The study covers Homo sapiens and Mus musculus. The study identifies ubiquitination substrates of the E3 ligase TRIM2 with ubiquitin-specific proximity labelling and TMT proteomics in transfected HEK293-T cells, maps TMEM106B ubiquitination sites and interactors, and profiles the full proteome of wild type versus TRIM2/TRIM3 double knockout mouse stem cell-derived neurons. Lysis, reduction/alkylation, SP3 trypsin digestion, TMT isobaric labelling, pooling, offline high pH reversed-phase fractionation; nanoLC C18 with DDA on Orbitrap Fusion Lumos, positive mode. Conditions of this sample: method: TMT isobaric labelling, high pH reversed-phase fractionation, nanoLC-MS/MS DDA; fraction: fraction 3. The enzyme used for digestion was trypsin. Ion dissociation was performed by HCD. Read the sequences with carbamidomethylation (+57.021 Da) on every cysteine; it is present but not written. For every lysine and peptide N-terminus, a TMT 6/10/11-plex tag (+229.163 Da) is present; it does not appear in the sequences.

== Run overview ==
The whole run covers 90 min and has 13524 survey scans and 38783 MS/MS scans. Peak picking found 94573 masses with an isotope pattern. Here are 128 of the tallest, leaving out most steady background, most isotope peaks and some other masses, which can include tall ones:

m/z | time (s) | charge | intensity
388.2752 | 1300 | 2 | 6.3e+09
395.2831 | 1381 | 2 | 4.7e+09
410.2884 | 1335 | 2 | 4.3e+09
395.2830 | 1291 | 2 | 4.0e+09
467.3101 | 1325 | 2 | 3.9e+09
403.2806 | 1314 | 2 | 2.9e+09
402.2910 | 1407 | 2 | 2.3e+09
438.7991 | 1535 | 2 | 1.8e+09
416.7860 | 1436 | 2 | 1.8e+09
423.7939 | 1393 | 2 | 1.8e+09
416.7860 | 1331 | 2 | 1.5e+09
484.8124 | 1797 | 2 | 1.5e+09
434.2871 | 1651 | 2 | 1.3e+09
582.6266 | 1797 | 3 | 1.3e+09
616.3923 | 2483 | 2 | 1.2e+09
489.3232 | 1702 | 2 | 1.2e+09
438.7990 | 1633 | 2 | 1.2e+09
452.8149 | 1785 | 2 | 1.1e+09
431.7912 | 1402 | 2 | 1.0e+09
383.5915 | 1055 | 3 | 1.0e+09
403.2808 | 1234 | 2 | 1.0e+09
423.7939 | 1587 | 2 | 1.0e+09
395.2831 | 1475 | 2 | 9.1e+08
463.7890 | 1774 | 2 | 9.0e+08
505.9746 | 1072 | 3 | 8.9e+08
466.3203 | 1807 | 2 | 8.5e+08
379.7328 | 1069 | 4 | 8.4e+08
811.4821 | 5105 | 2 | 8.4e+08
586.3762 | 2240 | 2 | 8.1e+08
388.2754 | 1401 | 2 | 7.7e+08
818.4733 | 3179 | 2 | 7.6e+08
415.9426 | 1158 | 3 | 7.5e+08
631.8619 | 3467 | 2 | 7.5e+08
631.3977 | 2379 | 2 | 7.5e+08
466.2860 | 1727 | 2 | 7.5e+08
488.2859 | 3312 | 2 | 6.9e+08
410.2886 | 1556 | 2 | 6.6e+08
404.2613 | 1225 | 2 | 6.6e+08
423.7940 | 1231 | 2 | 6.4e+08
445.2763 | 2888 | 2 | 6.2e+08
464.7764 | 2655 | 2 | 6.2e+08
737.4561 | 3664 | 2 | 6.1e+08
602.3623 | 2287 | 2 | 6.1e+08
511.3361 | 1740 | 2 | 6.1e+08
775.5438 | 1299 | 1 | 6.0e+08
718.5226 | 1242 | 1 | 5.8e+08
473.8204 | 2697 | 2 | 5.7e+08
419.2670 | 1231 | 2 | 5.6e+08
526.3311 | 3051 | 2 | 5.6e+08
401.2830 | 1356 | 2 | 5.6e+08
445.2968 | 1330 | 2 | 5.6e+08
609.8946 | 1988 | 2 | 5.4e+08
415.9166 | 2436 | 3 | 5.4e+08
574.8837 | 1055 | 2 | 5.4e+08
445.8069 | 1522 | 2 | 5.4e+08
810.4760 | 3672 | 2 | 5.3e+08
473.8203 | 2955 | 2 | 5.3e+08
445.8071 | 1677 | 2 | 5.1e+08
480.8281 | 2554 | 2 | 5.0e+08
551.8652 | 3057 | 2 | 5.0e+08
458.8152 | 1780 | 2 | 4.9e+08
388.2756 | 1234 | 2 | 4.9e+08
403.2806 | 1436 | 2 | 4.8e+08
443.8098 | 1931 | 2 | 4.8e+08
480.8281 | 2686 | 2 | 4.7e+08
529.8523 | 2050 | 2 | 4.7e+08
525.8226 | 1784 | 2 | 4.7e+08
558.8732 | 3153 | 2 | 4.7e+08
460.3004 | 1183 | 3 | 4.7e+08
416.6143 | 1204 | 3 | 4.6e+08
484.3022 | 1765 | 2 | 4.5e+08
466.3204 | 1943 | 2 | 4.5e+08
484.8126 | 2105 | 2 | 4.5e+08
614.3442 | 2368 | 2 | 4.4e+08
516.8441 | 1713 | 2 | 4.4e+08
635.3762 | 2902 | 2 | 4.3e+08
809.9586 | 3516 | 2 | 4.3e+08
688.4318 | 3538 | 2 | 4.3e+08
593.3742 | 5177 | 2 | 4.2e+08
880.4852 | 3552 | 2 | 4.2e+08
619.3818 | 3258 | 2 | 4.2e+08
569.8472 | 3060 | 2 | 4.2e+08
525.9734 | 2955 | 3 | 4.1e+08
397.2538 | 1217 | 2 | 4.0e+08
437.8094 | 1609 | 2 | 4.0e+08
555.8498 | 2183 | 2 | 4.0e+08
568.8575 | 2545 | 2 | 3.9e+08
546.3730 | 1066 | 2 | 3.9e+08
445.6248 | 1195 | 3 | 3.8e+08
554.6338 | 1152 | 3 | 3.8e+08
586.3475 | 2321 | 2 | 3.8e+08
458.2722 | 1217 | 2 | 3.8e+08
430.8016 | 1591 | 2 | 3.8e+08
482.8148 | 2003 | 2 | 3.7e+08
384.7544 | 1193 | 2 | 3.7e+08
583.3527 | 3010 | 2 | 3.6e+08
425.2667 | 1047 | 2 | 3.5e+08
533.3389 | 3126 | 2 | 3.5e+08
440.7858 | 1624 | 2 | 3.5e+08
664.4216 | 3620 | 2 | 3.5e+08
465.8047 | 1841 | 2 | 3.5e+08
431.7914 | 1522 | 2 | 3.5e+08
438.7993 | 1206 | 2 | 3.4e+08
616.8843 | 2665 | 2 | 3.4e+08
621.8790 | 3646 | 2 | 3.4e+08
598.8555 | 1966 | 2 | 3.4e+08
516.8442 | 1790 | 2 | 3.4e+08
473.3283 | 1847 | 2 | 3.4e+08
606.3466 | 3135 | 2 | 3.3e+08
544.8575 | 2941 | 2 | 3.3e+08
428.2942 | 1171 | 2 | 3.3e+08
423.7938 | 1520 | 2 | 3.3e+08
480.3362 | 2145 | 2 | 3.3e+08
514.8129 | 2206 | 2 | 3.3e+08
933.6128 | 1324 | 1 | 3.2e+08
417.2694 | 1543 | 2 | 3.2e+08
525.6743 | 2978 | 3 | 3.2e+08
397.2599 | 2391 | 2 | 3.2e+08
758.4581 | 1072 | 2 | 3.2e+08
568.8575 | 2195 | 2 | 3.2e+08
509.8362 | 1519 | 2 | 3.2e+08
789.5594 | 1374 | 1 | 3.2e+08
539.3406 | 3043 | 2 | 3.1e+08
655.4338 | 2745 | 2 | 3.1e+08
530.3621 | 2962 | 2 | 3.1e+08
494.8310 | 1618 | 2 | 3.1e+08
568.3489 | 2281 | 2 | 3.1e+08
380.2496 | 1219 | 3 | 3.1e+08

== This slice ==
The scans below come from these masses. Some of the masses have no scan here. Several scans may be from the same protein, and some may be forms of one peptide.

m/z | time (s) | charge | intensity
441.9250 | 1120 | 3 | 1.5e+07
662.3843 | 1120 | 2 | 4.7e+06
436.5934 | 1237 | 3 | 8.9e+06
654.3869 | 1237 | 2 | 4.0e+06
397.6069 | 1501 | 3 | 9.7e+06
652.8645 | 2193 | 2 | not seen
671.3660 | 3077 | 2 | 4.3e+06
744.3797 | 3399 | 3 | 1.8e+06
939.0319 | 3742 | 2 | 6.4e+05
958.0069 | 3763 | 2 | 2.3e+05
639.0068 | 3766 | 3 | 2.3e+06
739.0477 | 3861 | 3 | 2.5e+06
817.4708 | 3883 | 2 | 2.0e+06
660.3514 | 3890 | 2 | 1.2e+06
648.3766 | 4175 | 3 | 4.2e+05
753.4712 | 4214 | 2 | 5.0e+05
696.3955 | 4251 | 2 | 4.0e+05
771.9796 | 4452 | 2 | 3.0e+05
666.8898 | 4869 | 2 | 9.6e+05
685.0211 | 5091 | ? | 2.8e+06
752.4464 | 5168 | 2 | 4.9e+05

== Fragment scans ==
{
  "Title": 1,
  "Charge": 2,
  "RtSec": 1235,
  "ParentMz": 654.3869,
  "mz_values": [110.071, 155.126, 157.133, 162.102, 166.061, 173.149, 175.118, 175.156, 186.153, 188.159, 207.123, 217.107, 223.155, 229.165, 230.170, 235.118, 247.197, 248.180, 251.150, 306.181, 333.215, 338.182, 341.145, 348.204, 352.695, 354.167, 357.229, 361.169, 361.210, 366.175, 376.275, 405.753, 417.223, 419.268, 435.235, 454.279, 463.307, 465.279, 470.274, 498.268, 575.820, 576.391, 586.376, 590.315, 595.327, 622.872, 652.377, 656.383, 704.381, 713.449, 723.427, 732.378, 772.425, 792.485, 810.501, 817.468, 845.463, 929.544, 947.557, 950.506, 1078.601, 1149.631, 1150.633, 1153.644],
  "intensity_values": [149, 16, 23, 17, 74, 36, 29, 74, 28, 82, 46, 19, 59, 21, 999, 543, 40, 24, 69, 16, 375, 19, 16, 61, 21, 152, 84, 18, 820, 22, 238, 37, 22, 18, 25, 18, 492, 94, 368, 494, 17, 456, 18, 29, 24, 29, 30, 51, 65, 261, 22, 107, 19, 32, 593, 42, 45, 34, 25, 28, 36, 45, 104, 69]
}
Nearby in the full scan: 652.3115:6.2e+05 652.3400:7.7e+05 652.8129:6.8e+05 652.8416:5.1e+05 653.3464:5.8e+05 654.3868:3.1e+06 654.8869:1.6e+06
Fragment assignments:
376.275	y1 +K
463.307	y2 +S
576.391	y3 +L
713.449	y4 +H
357.229	y4++
810.501	y5 +P
405.753	y5++
947.557	y6 +H
361.210	b1 +M
498.268	b2 +H
732.378	b4 +PH
845.463	b5 +L
792.485	y5-H2O
929.544	y6-H2O
465.279	y6-H2O++
333.215	a1
470.274	a2
704.381	a4
817.468	a5
207.123	int(HP-CO)
223.155	int(HL-CO)
235.118	int(HP)
251.150	int(HL)
338.182	int(HLS)
348.204	int(PHL)
435.235	int(PHLS)
110.071	immonium H
230.170	whole tag
Proposed sequence: MHPHLSK - 0.99
From: RNA-binding protein with serine-rich domain 1 (Rnps1, Q99M28)

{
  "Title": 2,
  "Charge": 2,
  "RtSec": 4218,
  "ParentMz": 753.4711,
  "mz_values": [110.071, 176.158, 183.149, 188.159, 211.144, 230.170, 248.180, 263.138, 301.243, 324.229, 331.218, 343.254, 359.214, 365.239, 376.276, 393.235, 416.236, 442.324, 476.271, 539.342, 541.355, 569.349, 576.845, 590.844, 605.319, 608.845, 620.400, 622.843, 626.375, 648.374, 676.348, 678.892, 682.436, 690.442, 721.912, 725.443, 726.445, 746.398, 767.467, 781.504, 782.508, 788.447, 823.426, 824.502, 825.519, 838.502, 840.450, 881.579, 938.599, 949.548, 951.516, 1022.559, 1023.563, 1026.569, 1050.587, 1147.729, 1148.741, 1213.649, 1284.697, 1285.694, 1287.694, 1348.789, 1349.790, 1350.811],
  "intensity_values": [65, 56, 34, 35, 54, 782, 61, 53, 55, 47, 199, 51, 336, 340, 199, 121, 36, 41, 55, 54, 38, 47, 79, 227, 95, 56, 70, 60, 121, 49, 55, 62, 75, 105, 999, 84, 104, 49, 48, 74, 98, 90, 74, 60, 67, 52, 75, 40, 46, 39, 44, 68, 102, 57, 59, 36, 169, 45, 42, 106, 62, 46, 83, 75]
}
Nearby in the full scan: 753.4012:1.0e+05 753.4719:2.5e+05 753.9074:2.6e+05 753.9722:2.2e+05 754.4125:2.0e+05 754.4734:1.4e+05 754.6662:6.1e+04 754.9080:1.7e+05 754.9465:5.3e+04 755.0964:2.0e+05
Fragment assignments:
376.276	y1 +K
539.342	y2 +Y
626.375	y3 +S
725.443	y4 +V
824.502	y5 +V
1147.729	y8 +PIL
359.214	b1 +E
569.349	b3 +PI
682.436	b4 +L
781.504	b5 +V
331.218	a1
541.355	a3
230.170	whole tag
Proposed sequence: EPILVVSYK - 0.99
From: Pseudouridylate synthase RPUSD2 (Rpusd2, Q149F1)

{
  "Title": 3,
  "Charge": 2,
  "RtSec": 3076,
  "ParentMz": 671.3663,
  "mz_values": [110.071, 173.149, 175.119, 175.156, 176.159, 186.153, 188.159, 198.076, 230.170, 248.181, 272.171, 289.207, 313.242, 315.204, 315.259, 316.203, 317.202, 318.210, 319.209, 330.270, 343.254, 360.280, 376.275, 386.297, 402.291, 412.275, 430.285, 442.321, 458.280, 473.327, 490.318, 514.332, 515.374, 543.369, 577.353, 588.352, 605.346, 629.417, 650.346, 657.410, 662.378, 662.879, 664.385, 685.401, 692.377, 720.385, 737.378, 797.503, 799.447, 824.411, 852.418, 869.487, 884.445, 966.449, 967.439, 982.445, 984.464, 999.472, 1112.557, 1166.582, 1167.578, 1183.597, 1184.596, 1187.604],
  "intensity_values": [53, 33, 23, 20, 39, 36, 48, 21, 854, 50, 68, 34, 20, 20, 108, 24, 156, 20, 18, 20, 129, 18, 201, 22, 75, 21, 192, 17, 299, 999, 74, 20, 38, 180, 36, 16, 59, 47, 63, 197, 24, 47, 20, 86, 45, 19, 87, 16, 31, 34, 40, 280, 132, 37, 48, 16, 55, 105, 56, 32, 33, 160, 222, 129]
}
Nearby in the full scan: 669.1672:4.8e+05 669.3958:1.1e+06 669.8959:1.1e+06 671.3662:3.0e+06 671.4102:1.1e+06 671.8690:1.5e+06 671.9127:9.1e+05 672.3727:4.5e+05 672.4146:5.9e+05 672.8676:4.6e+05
Fragment assignments:
376.275	y1 +K
490.318	y2 +N
650.346	y3 +C
737.378	y4 +S
884.445	y5 +F
999.472	y6 +D
343.254	b1 +L
458.280	b2 +D
605.346	b3 +F
692.377	b4 +S
852.418	b5 +C
966.449	b6 +N
982.445	y6-NH3
315.259	a1
430.285	a2
577.353	a3
664.385	a4
824.411	a5
230.170	whole tag
Proposed sequence: LDFSCNK - 0.99
From: Leucine-rich repeat and calponin homology domain-containing protein 2 (Lrch2, Q3UMG5) (or a close relative)

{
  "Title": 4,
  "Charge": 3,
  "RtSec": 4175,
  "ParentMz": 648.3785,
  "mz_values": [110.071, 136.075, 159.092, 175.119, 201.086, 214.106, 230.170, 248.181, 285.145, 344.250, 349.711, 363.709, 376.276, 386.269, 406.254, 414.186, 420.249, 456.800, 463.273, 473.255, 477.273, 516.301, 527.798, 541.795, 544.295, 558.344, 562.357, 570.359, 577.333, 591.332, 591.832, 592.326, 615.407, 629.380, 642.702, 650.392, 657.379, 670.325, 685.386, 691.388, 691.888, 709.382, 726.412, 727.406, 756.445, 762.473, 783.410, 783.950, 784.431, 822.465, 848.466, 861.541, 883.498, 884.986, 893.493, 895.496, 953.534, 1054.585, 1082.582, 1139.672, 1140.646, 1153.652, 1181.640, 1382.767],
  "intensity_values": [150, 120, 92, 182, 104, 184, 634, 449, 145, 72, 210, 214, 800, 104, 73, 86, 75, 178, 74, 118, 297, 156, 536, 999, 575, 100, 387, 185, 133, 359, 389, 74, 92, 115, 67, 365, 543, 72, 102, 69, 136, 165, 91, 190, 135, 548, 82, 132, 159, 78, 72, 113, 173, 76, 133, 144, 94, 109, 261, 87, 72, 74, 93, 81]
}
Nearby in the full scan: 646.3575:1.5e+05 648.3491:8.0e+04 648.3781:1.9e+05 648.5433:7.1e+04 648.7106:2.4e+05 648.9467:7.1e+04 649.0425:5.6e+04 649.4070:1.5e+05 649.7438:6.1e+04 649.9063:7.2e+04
Fragment assignments:
376.276	y1 +K
562.357	y2 +W
762.473	y4 +LS
861.541	y5 +V
386.269	b1 +R
726.412	b4 +PNE
363.709	b4++
420.249	b5++ +I
953.534	b6 +N
477.273	b6++
1082.582	b7 +E
541.795	b7++
1181.640	b8 +V
591.332	b8++
691.388	b10++ +LS
784.431	b11++ +W
709.382	b4-NH3
822.465	b5-NH3
1054.585	a7
1153.652	a8
642.702	precursor-NH3+++
159.092	immonium W
230.170	whole tag
591.832	b8++ isotope
Proposed sequence: RPNEINEVLSWK - 0.99
From: MSL complex subunit 3 (Msl3, Q9WVG9)

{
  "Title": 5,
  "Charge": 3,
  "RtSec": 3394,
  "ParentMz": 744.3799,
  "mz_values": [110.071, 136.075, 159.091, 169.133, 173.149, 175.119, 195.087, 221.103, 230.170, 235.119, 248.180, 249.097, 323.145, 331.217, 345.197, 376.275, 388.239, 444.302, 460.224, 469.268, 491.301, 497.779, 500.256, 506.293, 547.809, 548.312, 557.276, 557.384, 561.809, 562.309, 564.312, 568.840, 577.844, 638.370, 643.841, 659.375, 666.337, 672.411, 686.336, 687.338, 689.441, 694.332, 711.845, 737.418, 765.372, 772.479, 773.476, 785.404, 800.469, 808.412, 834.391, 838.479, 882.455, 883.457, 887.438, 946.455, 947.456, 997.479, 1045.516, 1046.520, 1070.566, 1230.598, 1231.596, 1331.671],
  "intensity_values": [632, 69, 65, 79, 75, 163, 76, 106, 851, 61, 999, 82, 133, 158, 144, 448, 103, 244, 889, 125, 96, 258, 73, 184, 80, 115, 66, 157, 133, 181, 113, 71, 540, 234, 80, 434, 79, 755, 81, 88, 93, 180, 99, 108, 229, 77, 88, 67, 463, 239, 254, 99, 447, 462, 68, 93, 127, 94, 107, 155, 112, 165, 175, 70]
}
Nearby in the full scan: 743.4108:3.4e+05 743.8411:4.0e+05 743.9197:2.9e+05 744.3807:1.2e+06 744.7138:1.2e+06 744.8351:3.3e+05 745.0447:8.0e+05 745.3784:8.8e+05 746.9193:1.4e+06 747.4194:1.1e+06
Fragment assignments:
175.119	y1 +R
946.455	y7
331.217	b1 +T
444.302	b2 +L
557.384	b3 +L
672.411	b4 +D
800.469	b5 +Q
469.268	b6++ +H
497.779	b7++ +G
561.809	b8++ +Q
500.256	y4-CH4SO
686.336	y5-CH4SO
785.404	y6-CH4SO
882.455	y7-CH4SO
1045.516	y8-CH4SO
1230.598	y10-CH4SO
772.479	a5
323.145	int(QHG)
110.071	immonium H
136.075	immonium Y
159.091	immonium W
230.170	whole tag
562.309	b8++ isotope
883.457	y7-CH4SO isotope
1231.596	y10-CH4SO isotope
Proposed sequence: TLLDQHGQYPVWM[Oxidation]NQR - 0.99
From: Protein LLP homolog (Llph, Q9D945)

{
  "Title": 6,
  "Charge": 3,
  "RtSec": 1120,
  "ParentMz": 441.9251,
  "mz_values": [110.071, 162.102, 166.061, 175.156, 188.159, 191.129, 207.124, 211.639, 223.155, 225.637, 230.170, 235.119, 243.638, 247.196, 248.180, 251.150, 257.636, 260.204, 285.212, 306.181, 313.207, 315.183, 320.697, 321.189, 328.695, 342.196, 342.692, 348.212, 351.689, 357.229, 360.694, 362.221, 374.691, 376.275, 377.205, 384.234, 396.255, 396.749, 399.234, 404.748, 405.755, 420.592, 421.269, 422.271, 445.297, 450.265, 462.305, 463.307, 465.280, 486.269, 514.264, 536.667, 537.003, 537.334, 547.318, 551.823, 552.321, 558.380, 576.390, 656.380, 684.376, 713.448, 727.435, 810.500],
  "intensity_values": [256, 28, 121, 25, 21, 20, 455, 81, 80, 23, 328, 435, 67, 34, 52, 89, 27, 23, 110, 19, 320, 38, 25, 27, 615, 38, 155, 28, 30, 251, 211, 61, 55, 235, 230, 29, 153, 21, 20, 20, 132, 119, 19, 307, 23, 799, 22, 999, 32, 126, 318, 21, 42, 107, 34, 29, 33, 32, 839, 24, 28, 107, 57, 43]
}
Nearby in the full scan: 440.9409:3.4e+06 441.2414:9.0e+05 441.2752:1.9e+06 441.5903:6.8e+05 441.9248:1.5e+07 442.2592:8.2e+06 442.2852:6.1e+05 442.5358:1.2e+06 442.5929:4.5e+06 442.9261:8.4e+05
Compared with scan 1, the neutral mass is about 15.99 Da heavier. Recurring here: scan 1's y1, y2, y3, y4, y4++, y5 and y5++. Shifted by that mass: scan 1's b1 to 377.205, b2 to 514.264.
Fragment assignments:
376.275	y1 +K
463.307	y2 +S
576.390	y3 +L
713.448	y4 +H
357.229	y4++
810.500	y5 +P
405.755	y5++
377.205	b1 +M[Oxidation]
514.264	b2 +H
257.636	b2++
374.691	b4++ +PH
445.297	y2-H2O
223.155	y2-H2O++
558.380	y3-H2O
396.749	y5-H2O++
465.280	y6-H2O++
450.265	b2-CH4SO
547.318	b3-CH4SO
684.376	b4-CH4SO
486.269	a2
420.592	precursor-CH4SO+++
207.124	int(HP-CO)
235.119	int(HP)
251.150	int(HL)
110.071	immonium H
230.170	whole tag
Proposed sequence: M[Oxidation]HPHLSK - 0.99
From: RNA-binding protein with serine-rich domain 1 (Rnps1, Q99M28)

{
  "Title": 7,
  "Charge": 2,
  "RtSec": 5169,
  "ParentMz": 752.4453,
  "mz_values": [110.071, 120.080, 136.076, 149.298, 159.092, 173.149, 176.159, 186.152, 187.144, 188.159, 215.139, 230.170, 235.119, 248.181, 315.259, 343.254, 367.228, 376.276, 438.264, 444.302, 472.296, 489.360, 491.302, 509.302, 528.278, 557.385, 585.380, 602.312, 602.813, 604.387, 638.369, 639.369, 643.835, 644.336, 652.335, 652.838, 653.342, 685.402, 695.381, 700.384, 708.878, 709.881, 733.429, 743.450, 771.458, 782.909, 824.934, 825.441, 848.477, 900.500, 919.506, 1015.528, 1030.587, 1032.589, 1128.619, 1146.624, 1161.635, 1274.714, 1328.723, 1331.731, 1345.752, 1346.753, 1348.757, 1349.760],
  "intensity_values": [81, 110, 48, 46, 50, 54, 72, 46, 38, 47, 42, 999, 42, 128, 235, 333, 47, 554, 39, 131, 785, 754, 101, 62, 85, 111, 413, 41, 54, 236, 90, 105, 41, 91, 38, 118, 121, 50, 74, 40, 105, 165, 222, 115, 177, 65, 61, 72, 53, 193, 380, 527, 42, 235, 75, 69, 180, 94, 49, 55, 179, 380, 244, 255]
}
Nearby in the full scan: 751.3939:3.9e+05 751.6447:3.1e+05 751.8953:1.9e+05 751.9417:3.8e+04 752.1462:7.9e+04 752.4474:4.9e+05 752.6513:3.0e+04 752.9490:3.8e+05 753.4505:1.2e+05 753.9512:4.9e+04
Fragment assignments:
376.276	y1 +K
489.360	y2 +L
604.387	y3 +D
733.429	y4 +E
919.506	y5 +W
1032.589	y6 +I
1161.635	y7 +E
343.254	b1 +L
472.296	b2 +E
585.380	b3 +I
771.458	b4 +W
900.500	b5 +E
1015.528	b6 +D
1128.619	b7 +L
315.259	a1
444.302	a2
557.385	a3
159.092	immonium W
230.170	whole tag
Proposed sequence: LEIWEDLK - 0.99
From: Peroxisomal biogenesis factor 3 (Pex3, Q9QXY9)

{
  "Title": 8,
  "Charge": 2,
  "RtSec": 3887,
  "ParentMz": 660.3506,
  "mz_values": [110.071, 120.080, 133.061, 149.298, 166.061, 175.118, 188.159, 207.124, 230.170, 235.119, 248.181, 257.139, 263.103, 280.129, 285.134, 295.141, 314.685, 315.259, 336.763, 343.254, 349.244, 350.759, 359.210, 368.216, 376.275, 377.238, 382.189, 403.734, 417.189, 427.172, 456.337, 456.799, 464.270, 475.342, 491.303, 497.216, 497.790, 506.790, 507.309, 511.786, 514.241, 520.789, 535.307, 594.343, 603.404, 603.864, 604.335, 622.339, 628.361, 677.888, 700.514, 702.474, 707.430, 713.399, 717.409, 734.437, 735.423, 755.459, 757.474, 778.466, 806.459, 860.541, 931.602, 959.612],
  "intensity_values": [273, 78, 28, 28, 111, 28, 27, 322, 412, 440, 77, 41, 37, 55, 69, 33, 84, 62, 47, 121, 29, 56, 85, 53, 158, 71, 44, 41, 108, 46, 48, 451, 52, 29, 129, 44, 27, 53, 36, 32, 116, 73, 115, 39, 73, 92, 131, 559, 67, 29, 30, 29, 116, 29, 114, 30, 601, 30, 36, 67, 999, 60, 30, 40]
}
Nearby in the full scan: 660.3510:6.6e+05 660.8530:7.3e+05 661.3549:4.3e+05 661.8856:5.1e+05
Fragment assignments:
133.061	y1 +N
280.129	y2 +F
417.189	y3 +H
514.241	y4 +P
377.238	b1 +F
464.270	b2 +S
535.307	b3 +A
622.339	b4 +S
735.423	b5 +L
806.459	b6 +A
520.789	b8++ +PH
263.103	y2-NH3
497.216	y4-NH3
604.335	b4-H2O
717.409	b5-H2O
511.786	b8-H2O++
349.244	a1
507.309	a3
594.343	a4
707.430	a5
778.466	a6
207.124	int(PH-CO)
235.119	int(PH)
257.139	int(HF-CO)
285.134	int(HF)
382.189	int(PHF)
110.071	immonium H
120.080	immonium F
230.170	whole tag
Proposed sequence: FSASLAPHFN - 0.99
From: Thioredoxin domain-containing protein 15 (Txndc15, Q6P6J9)

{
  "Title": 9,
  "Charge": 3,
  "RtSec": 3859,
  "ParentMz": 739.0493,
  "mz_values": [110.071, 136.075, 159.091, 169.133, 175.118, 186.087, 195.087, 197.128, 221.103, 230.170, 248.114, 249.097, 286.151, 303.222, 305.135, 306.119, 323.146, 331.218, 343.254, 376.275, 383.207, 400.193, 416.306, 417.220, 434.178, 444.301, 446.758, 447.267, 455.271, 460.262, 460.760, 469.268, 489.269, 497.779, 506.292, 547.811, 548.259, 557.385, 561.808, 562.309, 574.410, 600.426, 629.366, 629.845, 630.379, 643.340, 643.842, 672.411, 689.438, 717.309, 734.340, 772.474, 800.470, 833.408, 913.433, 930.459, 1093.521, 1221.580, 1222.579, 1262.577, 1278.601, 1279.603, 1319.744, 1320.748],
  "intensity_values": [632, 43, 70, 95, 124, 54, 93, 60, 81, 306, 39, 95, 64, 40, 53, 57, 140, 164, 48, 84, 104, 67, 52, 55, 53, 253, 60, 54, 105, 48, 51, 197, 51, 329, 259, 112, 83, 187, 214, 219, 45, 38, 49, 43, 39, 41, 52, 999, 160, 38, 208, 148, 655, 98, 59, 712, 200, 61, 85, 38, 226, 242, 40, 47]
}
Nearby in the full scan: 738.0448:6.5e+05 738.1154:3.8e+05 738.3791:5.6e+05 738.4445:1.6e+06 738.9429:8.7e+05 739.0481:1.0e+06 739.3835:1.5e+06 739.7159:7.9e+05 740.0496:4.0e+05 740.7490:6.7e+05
Relative to scan 5, the neutral mass is about 15.99 Da lighter. Recurring here: scan 5's b2, b3, b4, b5, b6++, b7++, b8++ and y1. Shifted by that mass: that scan's y7 to 930.459.
Fragment assignments:
175.118	y1 +R
417.220	y3 +NQ
548.259	y4 +M
734.340	y5 +W
833.408	y6 +V
930.459	y7 +P
1093.521	y8 +Y
1221.580	y9 +Q
1278.601	y10 +G
331.218	b1 +T
444.301	b2 +L
557.385	b3 +L
672.411	b4 +D
800.470	b5 +Q
469.268	b6++ +H
497.779	b7++ +G
561.808	b8++ +Q
643.340	b9++ +Y
286.151	y2-NH3
400.193	y3-NH3
717.309	y5-NH3
913.433	y7-NH3
460.262	b6-H2O++
460.760	b6-NH3++
489.269	b7-NH3++
303.222	a1
416.306	a2
772.474	a5
169.133	int(PV-CO)
186.087	int(GQ)
195.087	int(HG)
197.128	int(PV)
323.146	int(QHG)
383.207	int(PVW)
110.071	immonium H
136.075	immonium Y
159.091	immonium W
230.170	whole tag
562.309	b8++ isotope
643.842	b9++ isotope
1222.579	y9 isotope
1279.603	y10 isotope
Proposed sequence: TLLDQHGQYPVWMNQR - 0.99
From: Protein LLP homolog (Llph, Q9D945)

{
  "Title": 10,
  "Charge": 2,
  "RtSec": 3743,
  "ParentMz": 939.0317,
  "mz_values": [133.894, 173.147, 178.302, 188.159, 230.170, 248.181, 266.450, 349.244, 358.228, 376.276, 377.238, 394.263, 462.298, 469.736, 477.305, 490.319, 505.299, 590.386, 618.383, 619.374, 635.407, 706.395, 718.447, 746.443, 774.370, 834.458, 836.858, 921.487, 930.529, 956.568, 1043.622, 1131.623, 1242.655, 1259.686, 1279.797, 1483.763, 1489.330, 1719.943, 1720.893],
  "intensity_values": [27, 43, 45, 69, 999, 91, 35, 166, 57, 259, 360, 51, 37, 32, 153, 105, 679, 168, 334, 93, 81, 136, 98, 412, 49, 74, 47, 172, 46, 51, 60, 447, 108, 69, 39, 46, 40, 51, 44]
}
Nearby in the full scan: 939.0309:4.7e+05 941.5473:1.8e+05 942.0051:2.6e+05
Fragment assignments:
376.276	y1 +K
490.319	y2 +N
706.395	y4 +SE
834.458	y5 +Q
921.487	y6 +S
1131.623	y8 +PL
1259.686	y9 +Q
377.238	b1 +F
505.299	b2 +Q
618.383	b3 +I
746.443	b4 +Q
956.568	b6 +PL
1043.622	b7 +S
1242.655	y9-NH3
1483.763	b11-H2O
349.244	a1
477.305	a2
590.386	a3
718.447	a4
930.529	precursor-NH3++
230.170	whole tag
Proposed sequence: FQIQPLSQSENK - 0.99
From: PHD finger protein 21A (Phf21a, Q6ZPK0)

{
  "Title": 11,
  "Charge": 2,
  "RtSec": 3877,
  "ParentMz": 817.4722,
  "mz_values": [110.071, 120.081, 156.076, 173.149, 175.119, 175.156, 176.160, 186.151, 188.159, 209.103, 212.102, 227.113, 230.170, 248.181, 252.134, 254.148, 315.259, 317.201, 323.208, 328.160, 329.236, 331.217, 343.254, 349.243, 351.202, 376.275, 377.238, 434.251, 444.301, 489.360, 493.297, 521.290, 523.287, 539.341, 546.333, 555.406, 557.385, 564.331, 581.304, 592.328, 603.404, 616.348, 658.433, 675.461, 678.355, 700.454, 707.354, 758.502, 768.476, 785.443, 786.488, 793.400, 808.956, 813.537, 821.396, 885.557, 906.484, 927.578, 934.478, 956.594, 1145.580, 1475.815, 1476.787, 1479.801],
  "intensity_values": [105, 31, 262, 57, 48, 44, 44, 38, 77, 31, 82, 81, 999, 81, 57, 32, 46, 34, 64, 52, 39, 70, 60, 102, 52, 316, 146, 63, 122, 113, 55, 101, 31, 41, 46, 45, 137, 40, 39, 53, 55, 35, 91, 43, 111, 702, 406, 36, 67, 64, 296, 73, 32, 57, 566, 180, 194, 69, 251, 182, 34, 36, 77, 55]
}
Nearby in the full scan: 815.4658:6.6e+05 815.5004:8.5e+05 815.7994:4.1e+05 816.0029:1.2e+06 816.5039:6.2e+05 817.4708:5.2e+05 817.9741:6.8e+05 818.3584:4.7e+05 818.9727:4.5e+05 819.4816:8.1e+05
Fragment assignments:
376.275	y1 +K
489.360	y2 +L
603.404	y3 +N
700.454	y4 +P
813.537	y5 +I
927.578	y6 +N
377.238	b1 +F
521.290	b3 +GS
592.328	b4 +A
707.354	b5 +D
821.396	b6 +N
934.478	b7 +I
1145.580	b9 +PN
349.243	a1
493.297	a3
564.331	a4
793.400	a6
906.484	a7
808.956	precursor-NH3++
212.102	int(PN)
120.081	immonium F
230.170	whole tag
Proposed sequence: FGSADNIPNLK - 0.99
From: Transmembrane and coiled-coil domains protein 1 (Tmcc1, Q69ZZ6)

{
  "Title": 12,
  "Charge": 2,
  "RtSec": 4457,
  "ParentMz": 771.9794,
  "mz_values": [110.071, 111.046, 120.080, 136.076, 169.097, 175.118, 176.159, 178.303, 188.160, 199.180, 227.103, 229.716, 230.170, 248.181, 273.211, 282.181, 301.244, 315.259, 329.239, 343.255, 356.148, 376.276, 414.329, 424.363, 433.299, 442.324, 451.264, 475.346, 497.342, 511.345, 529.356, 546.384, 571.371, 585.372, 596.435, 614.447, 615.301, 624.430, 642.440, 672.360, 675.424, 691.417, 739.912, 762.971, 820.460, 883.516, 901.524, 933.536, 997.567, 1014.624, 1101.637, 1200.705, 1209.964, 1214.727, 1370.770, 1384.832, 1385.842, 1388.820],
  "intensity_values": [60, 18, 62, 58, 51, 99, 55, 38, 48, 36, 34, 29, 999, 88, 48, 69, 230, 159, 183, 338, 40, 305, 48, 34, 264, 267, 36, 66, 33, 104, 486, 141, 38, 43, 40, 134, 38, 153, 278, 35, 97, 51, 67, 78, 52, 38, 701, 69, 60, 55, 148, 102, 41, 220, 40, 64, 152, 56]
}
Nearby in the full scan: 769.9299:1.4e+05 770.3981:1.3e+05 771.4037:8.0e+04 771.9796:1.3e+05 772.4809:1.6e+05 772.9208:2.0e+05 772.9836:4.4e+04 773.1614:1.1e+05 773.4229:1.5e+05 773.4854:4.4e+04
Fragment assignments:
376.276	y1 +K
433.299	y2 +G
546.384	y3 +I
675.424	y4 +E
901.524	y6 +PE
451.264	y6++
1101.637	y8 +SI
1200.705	y9 +V
343.255	b1 +L
442.324	b2 +V
529.356	b3 +S
642.440	b4 +I
883.516	y6-H2O
511.345	b3-H2O
624.430	b4-H2O
315.259	a1
414.329	a2
614.447	a4
762.971	precursor-H2O++
227.103	int(PE)
356.148	int(PEE)
230.170	whole tag
Proposed sequence: LVSIPEEIGK - 0.99
From: Leucine-rich repeat and calponin homology domain-containing protein 2 (Lrch2, Q3UMG5)

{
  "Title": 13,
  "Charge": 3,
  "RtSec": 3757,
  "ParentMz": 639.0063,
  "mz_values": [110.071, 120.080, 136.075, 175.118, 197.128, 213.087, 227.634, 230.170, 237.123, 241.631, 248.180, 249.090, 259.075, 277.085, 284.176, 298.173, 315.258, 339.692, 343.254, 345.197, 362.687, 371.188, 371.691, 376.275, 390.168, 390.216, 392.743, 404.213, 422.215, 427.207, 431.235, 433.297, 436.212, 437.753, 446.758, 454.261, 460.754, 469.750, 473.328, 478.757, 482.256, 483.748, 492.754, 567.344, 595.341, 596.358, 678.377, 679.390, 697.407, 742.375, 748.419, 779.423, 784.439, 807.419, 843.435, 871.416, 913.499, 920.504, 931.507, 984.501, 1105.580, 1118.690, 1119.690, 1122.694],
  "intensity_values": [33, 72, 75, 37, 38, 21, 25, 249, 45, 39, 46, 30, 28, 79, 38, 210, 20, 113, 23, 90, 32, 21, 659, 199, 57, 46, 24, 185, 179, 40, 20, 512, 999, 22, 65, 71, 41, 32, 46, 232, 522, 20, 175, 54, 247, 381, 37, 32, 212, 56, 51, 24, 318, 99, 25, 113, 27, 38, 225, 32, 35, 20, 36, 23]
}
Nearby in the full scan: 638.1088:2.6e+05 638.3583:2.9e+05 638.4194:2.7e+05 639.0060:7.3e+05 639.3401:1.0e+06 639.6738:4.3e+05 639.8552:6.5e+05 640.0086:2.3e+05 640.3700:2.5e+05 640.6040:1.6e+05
Fragment assignments:
376.275	y1 +K
433.297	y2 +G
596.358	y3 +Y
697.407	y4 +T
784.439	y5 +S
931.507	y6 +F
345.197	b1 +D
482.256	b2 +H
241.631	b2++
595.341	b3 +I
298.173	b3++
742.375	b4 +M[Oxidation]
371.691	b4++
871.416	b5 +E
436.212	b5++
984.501	b6 +I
492.754	b6++
913.499	y6-H2O
678.377	b4-CH4SO
362.687	b4-H2O++
807.419	b5-CH4SO
427.207	b5-H2O++
920.504	b6-CH4SO
483.748	b6-H2O++
454.261	a2
567.344	a3
249.090	int(M[Oxidation]E-CO)
259.075	int(M[Oxidation]E-H2O)
277.085	int(M[Oxidation]E)
390.168	int(IM[Oxidation]E)
110.071	immonium H
120.080	immonium F
136.075	immonium Y
230.170	whole tag
Proposed sequence: DHIM[Oxidation]EIFSTYGK - 0.99
From: RNA-binding protein with serine-rich domain 1 (Rnps1, Q99M28)

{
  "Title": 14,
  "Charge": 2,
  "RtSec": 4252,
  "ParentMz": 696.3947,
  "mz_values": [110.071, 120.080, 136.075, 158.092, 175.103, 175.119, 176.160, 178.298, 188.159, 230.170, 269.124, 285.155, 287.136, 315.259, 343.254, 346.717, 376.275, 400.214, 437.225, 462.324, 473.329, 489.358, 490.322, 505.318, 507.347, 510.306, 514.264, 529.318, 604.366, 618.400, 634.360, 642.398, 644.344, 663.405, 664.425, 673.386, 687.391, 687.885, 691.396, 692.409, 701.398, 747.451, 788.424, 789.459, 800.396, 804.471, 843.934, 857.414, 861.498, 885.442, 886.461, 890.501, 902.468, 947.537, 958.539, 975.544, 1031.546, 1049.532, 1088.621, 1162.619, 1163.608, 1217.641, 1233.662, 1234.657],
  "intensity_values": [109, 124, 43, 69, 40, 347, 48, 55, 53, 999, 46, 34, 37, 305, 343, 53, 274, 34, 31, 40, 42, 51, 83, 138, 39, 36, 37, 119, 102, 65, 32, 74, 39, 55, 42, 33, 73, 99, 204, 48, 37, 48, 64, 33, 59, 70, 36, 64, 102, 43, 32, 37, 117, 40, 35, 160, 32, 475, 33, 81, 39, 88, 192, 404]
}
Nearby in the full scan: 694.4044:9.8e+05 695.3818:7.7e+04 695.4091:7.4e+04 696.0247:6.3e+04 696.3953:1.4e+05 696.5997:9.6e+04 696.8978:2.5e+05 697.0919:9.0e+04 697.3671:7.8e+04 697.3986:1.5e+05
Fragment assignments:
175.119	y1 +R
701.398	y6
788.424	y7 +S
902.468	y8 +N
1049.532	y9 +F
343.254	b1 +I
490.322	b2 +F
604.366	b3 +N
691.396	b4 +S
804.471	b5 +I
861.498	b6 +G
975.544	b7 +N
1088.621	b8 +L
158.092	y1-NH3
287.136	y2-NH3
400.214	y3-NH3
514.264	y4-NH3
885.442	y8-NH3
673.386	b4-H2O
315.259	a1
462.324	a2
663.405	a4
687.391	precursor-H2O++
687.885	precursor-NH3++
285.155	int(IGN)
120.080	immonium F
230.170	whole tag
Proposed sequence: IFNSIGNLER - 0.99
From: PR domain zinc finger protein 15 (Prdm15, E9Q8T2)

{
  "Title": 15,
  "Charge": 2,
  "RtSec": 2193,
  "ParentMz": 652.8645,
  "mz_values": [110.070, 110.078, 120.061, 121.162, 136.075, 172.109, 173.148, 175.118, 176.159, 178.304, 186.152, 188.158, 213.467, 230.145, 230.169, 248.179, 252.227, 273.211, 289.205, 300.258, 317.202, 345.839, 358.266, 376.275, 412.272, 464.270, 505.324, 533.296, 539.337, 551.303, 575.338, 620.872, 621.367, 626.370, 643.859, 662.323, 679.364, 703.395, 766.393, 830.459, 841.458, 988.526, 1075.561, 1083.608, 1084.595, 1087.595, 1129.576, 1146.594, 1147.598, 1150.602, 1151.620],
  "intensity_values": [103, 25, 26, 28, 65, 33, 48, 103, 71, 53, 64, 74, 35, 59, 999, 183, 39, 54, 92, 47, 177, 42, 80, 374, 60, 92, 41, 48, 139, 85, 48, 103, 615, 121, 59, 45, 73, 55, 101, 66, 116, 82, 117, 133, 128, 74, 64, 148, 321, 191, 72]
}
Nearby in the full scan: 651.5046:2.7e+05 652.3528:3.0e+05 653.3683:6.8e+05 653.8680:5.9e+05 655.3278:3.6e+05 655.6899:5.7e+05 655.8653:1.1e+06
Fragment assignments:
376.275	y1 +K
539.337	y2 +Y
626.370	y3 +S
841.458	y5 +SQ
988.526	y6 +F
317.202	b1 +S
464.270	b2 +F
551.303	b3 +S
679.364	b4 +Q
766.393	b5 +S
358.266	y1-H2O
533.296	b3-H2O
289.205	a1
643.859	precursor-H2O++
136.075	immonium Y
230.169	whole tag
Proposed sequence: SFSQSYK - 0.99
From: Zinc finger protein 180 (ZNF180, Q9UJW8, Homo sapiens)

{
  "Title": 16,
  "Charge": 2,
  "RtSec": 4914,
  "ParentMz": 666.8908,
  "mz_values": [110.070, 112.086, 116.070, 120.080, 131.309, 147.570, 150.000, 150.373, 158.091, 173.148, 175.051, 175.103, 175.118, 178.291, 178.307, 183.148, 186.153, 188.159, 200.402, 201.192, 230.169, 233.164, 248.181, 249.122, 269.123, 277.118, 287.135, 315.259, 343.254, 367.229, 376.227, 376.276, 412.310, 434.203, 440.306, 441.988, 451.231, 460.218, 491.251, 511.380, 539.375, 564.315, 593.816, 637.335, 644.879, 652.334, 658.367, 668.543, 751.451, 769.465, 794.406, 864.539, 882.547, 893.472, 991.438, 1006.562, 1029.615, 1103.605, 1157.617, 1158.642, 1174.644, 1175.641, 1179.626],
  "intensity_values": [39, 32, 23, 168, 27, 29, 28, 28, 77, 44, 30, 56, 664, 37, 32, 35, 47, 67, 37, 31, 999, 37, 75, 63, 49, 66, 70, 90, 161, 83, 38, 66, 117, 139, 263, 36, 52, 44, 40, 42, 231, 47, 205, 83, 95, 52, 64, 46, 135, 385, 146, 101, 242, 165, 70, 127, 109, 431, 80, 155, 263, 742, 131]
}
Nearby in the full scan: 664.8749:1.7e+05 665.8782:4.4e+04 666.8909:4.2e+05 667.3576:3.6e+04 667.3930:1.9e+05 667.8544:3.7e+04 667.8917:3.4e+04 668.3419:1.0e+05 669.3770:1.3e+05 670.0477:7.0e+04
Fragment assignments:
175.118	y1 +R
451.231	y3 +FE
564.315	y4 +I
794.406	y6 +ET
893.472	y7 +V
1006.562	y8 +L
440.306	b2 +PL
539.375	b3 +V
769.465	b5 +ET
882.547	b6 +I
1029.615	b7 +F
158.091	y1-NH3
287.135	y2-NH3
434.203	y3-NH3
751.451	b5-H2O
864.539	b6-H2O
412.310	a2
511.380	a3
658.367	precursor-NH3++
249.122	int(FE-CO)
277.118	int(FE)
491.251	int(ETIF)
112.086	immonium R-NH3
120.080	immonium F
230.169	whole tag
Proposed sequence: PLVETIFER - 0.99
From: Kinesin-like protein KIF2A (Kif2a, P28740)

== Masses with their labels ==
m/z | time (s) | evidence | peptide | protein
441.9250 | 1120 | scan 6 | M[Oxidation]HPHLSK | Rnps1
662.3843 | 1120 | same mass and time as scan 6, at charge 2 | M[Oxidation]HPHLSK | Rnps1
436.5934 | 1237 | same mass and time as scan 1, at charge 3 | MHPHLSK | Rnps1
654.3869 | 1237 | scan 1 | MHPHLSK | Rnps1
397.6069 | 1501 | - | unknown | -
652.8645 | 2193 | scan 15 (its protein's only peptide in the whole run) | SFSQSYK | ZNF180 (rests on one peptide)
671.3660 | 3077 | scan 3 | LDFSCNK | Lrch2 (or a close relative)
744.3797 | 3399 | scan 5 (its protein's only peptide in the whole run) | TLLDQHGQYPVWM[Oxidation]NQR | Llph (rests on one peptide)
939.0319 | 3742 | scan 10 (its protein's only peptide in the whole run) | FQIQPLSQSENK | Phf21a (rests on one peptide)
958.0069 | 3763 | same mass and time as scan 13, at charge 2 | DHIM[Oxidation]EIFSTYGK | Rnps1
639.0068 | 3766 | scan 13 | DHIM[Oxidation]EIFSTYGK | Rnps1
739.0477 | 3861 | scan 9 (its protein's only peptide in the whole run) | TLLDQHGQYPVWMNQR | Llph (rests on one peptide)
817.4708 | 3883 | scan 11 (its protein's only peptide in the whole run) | FGSADNIPNLK | Tmcc1 (rests on one peptide)
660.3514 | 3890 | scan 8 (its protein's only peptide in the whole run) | FSASLAPHFN | Txndc15 (rests on one peptide)
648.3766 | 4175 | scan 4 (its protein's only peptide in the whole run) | RPNEINEVLSWK | Msl3 (rests on one peptide)
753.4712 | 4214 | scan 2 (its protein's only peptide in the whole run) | EPILVVSYK | Rpusd2 (rests on one peptide)
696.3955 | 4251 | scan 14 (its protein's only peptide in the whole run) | IFNSIGNLER | Prdm15 (rests on one peptide)
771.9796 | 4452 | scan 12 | LVSIPEEIGK | Lrch2
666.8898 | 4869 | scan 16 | PLVETIFER | Kif2a
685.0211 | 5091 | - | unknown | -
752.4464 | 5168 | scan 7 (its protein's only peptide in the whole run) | LEIWEDLK | Pex3 (rests on one peptide)

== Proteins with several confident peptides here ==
- Scans 1, 6 and 13: 2 peptides of RNA-binding protein with serine-rich domain 1 (Rnps1, Q99M28). These scans cover residues 175-186 and 197-203 of its 305 residues.
- Scans 3 and 12: 2 peptides of Leucine-rich repeat and calponin homology domain-containing protein 2 (Lrch2, Q3UMG5). These scans cover residues 199-208 and 260-266 of its 773 residues. 1 of the peptides could also come from a close relative.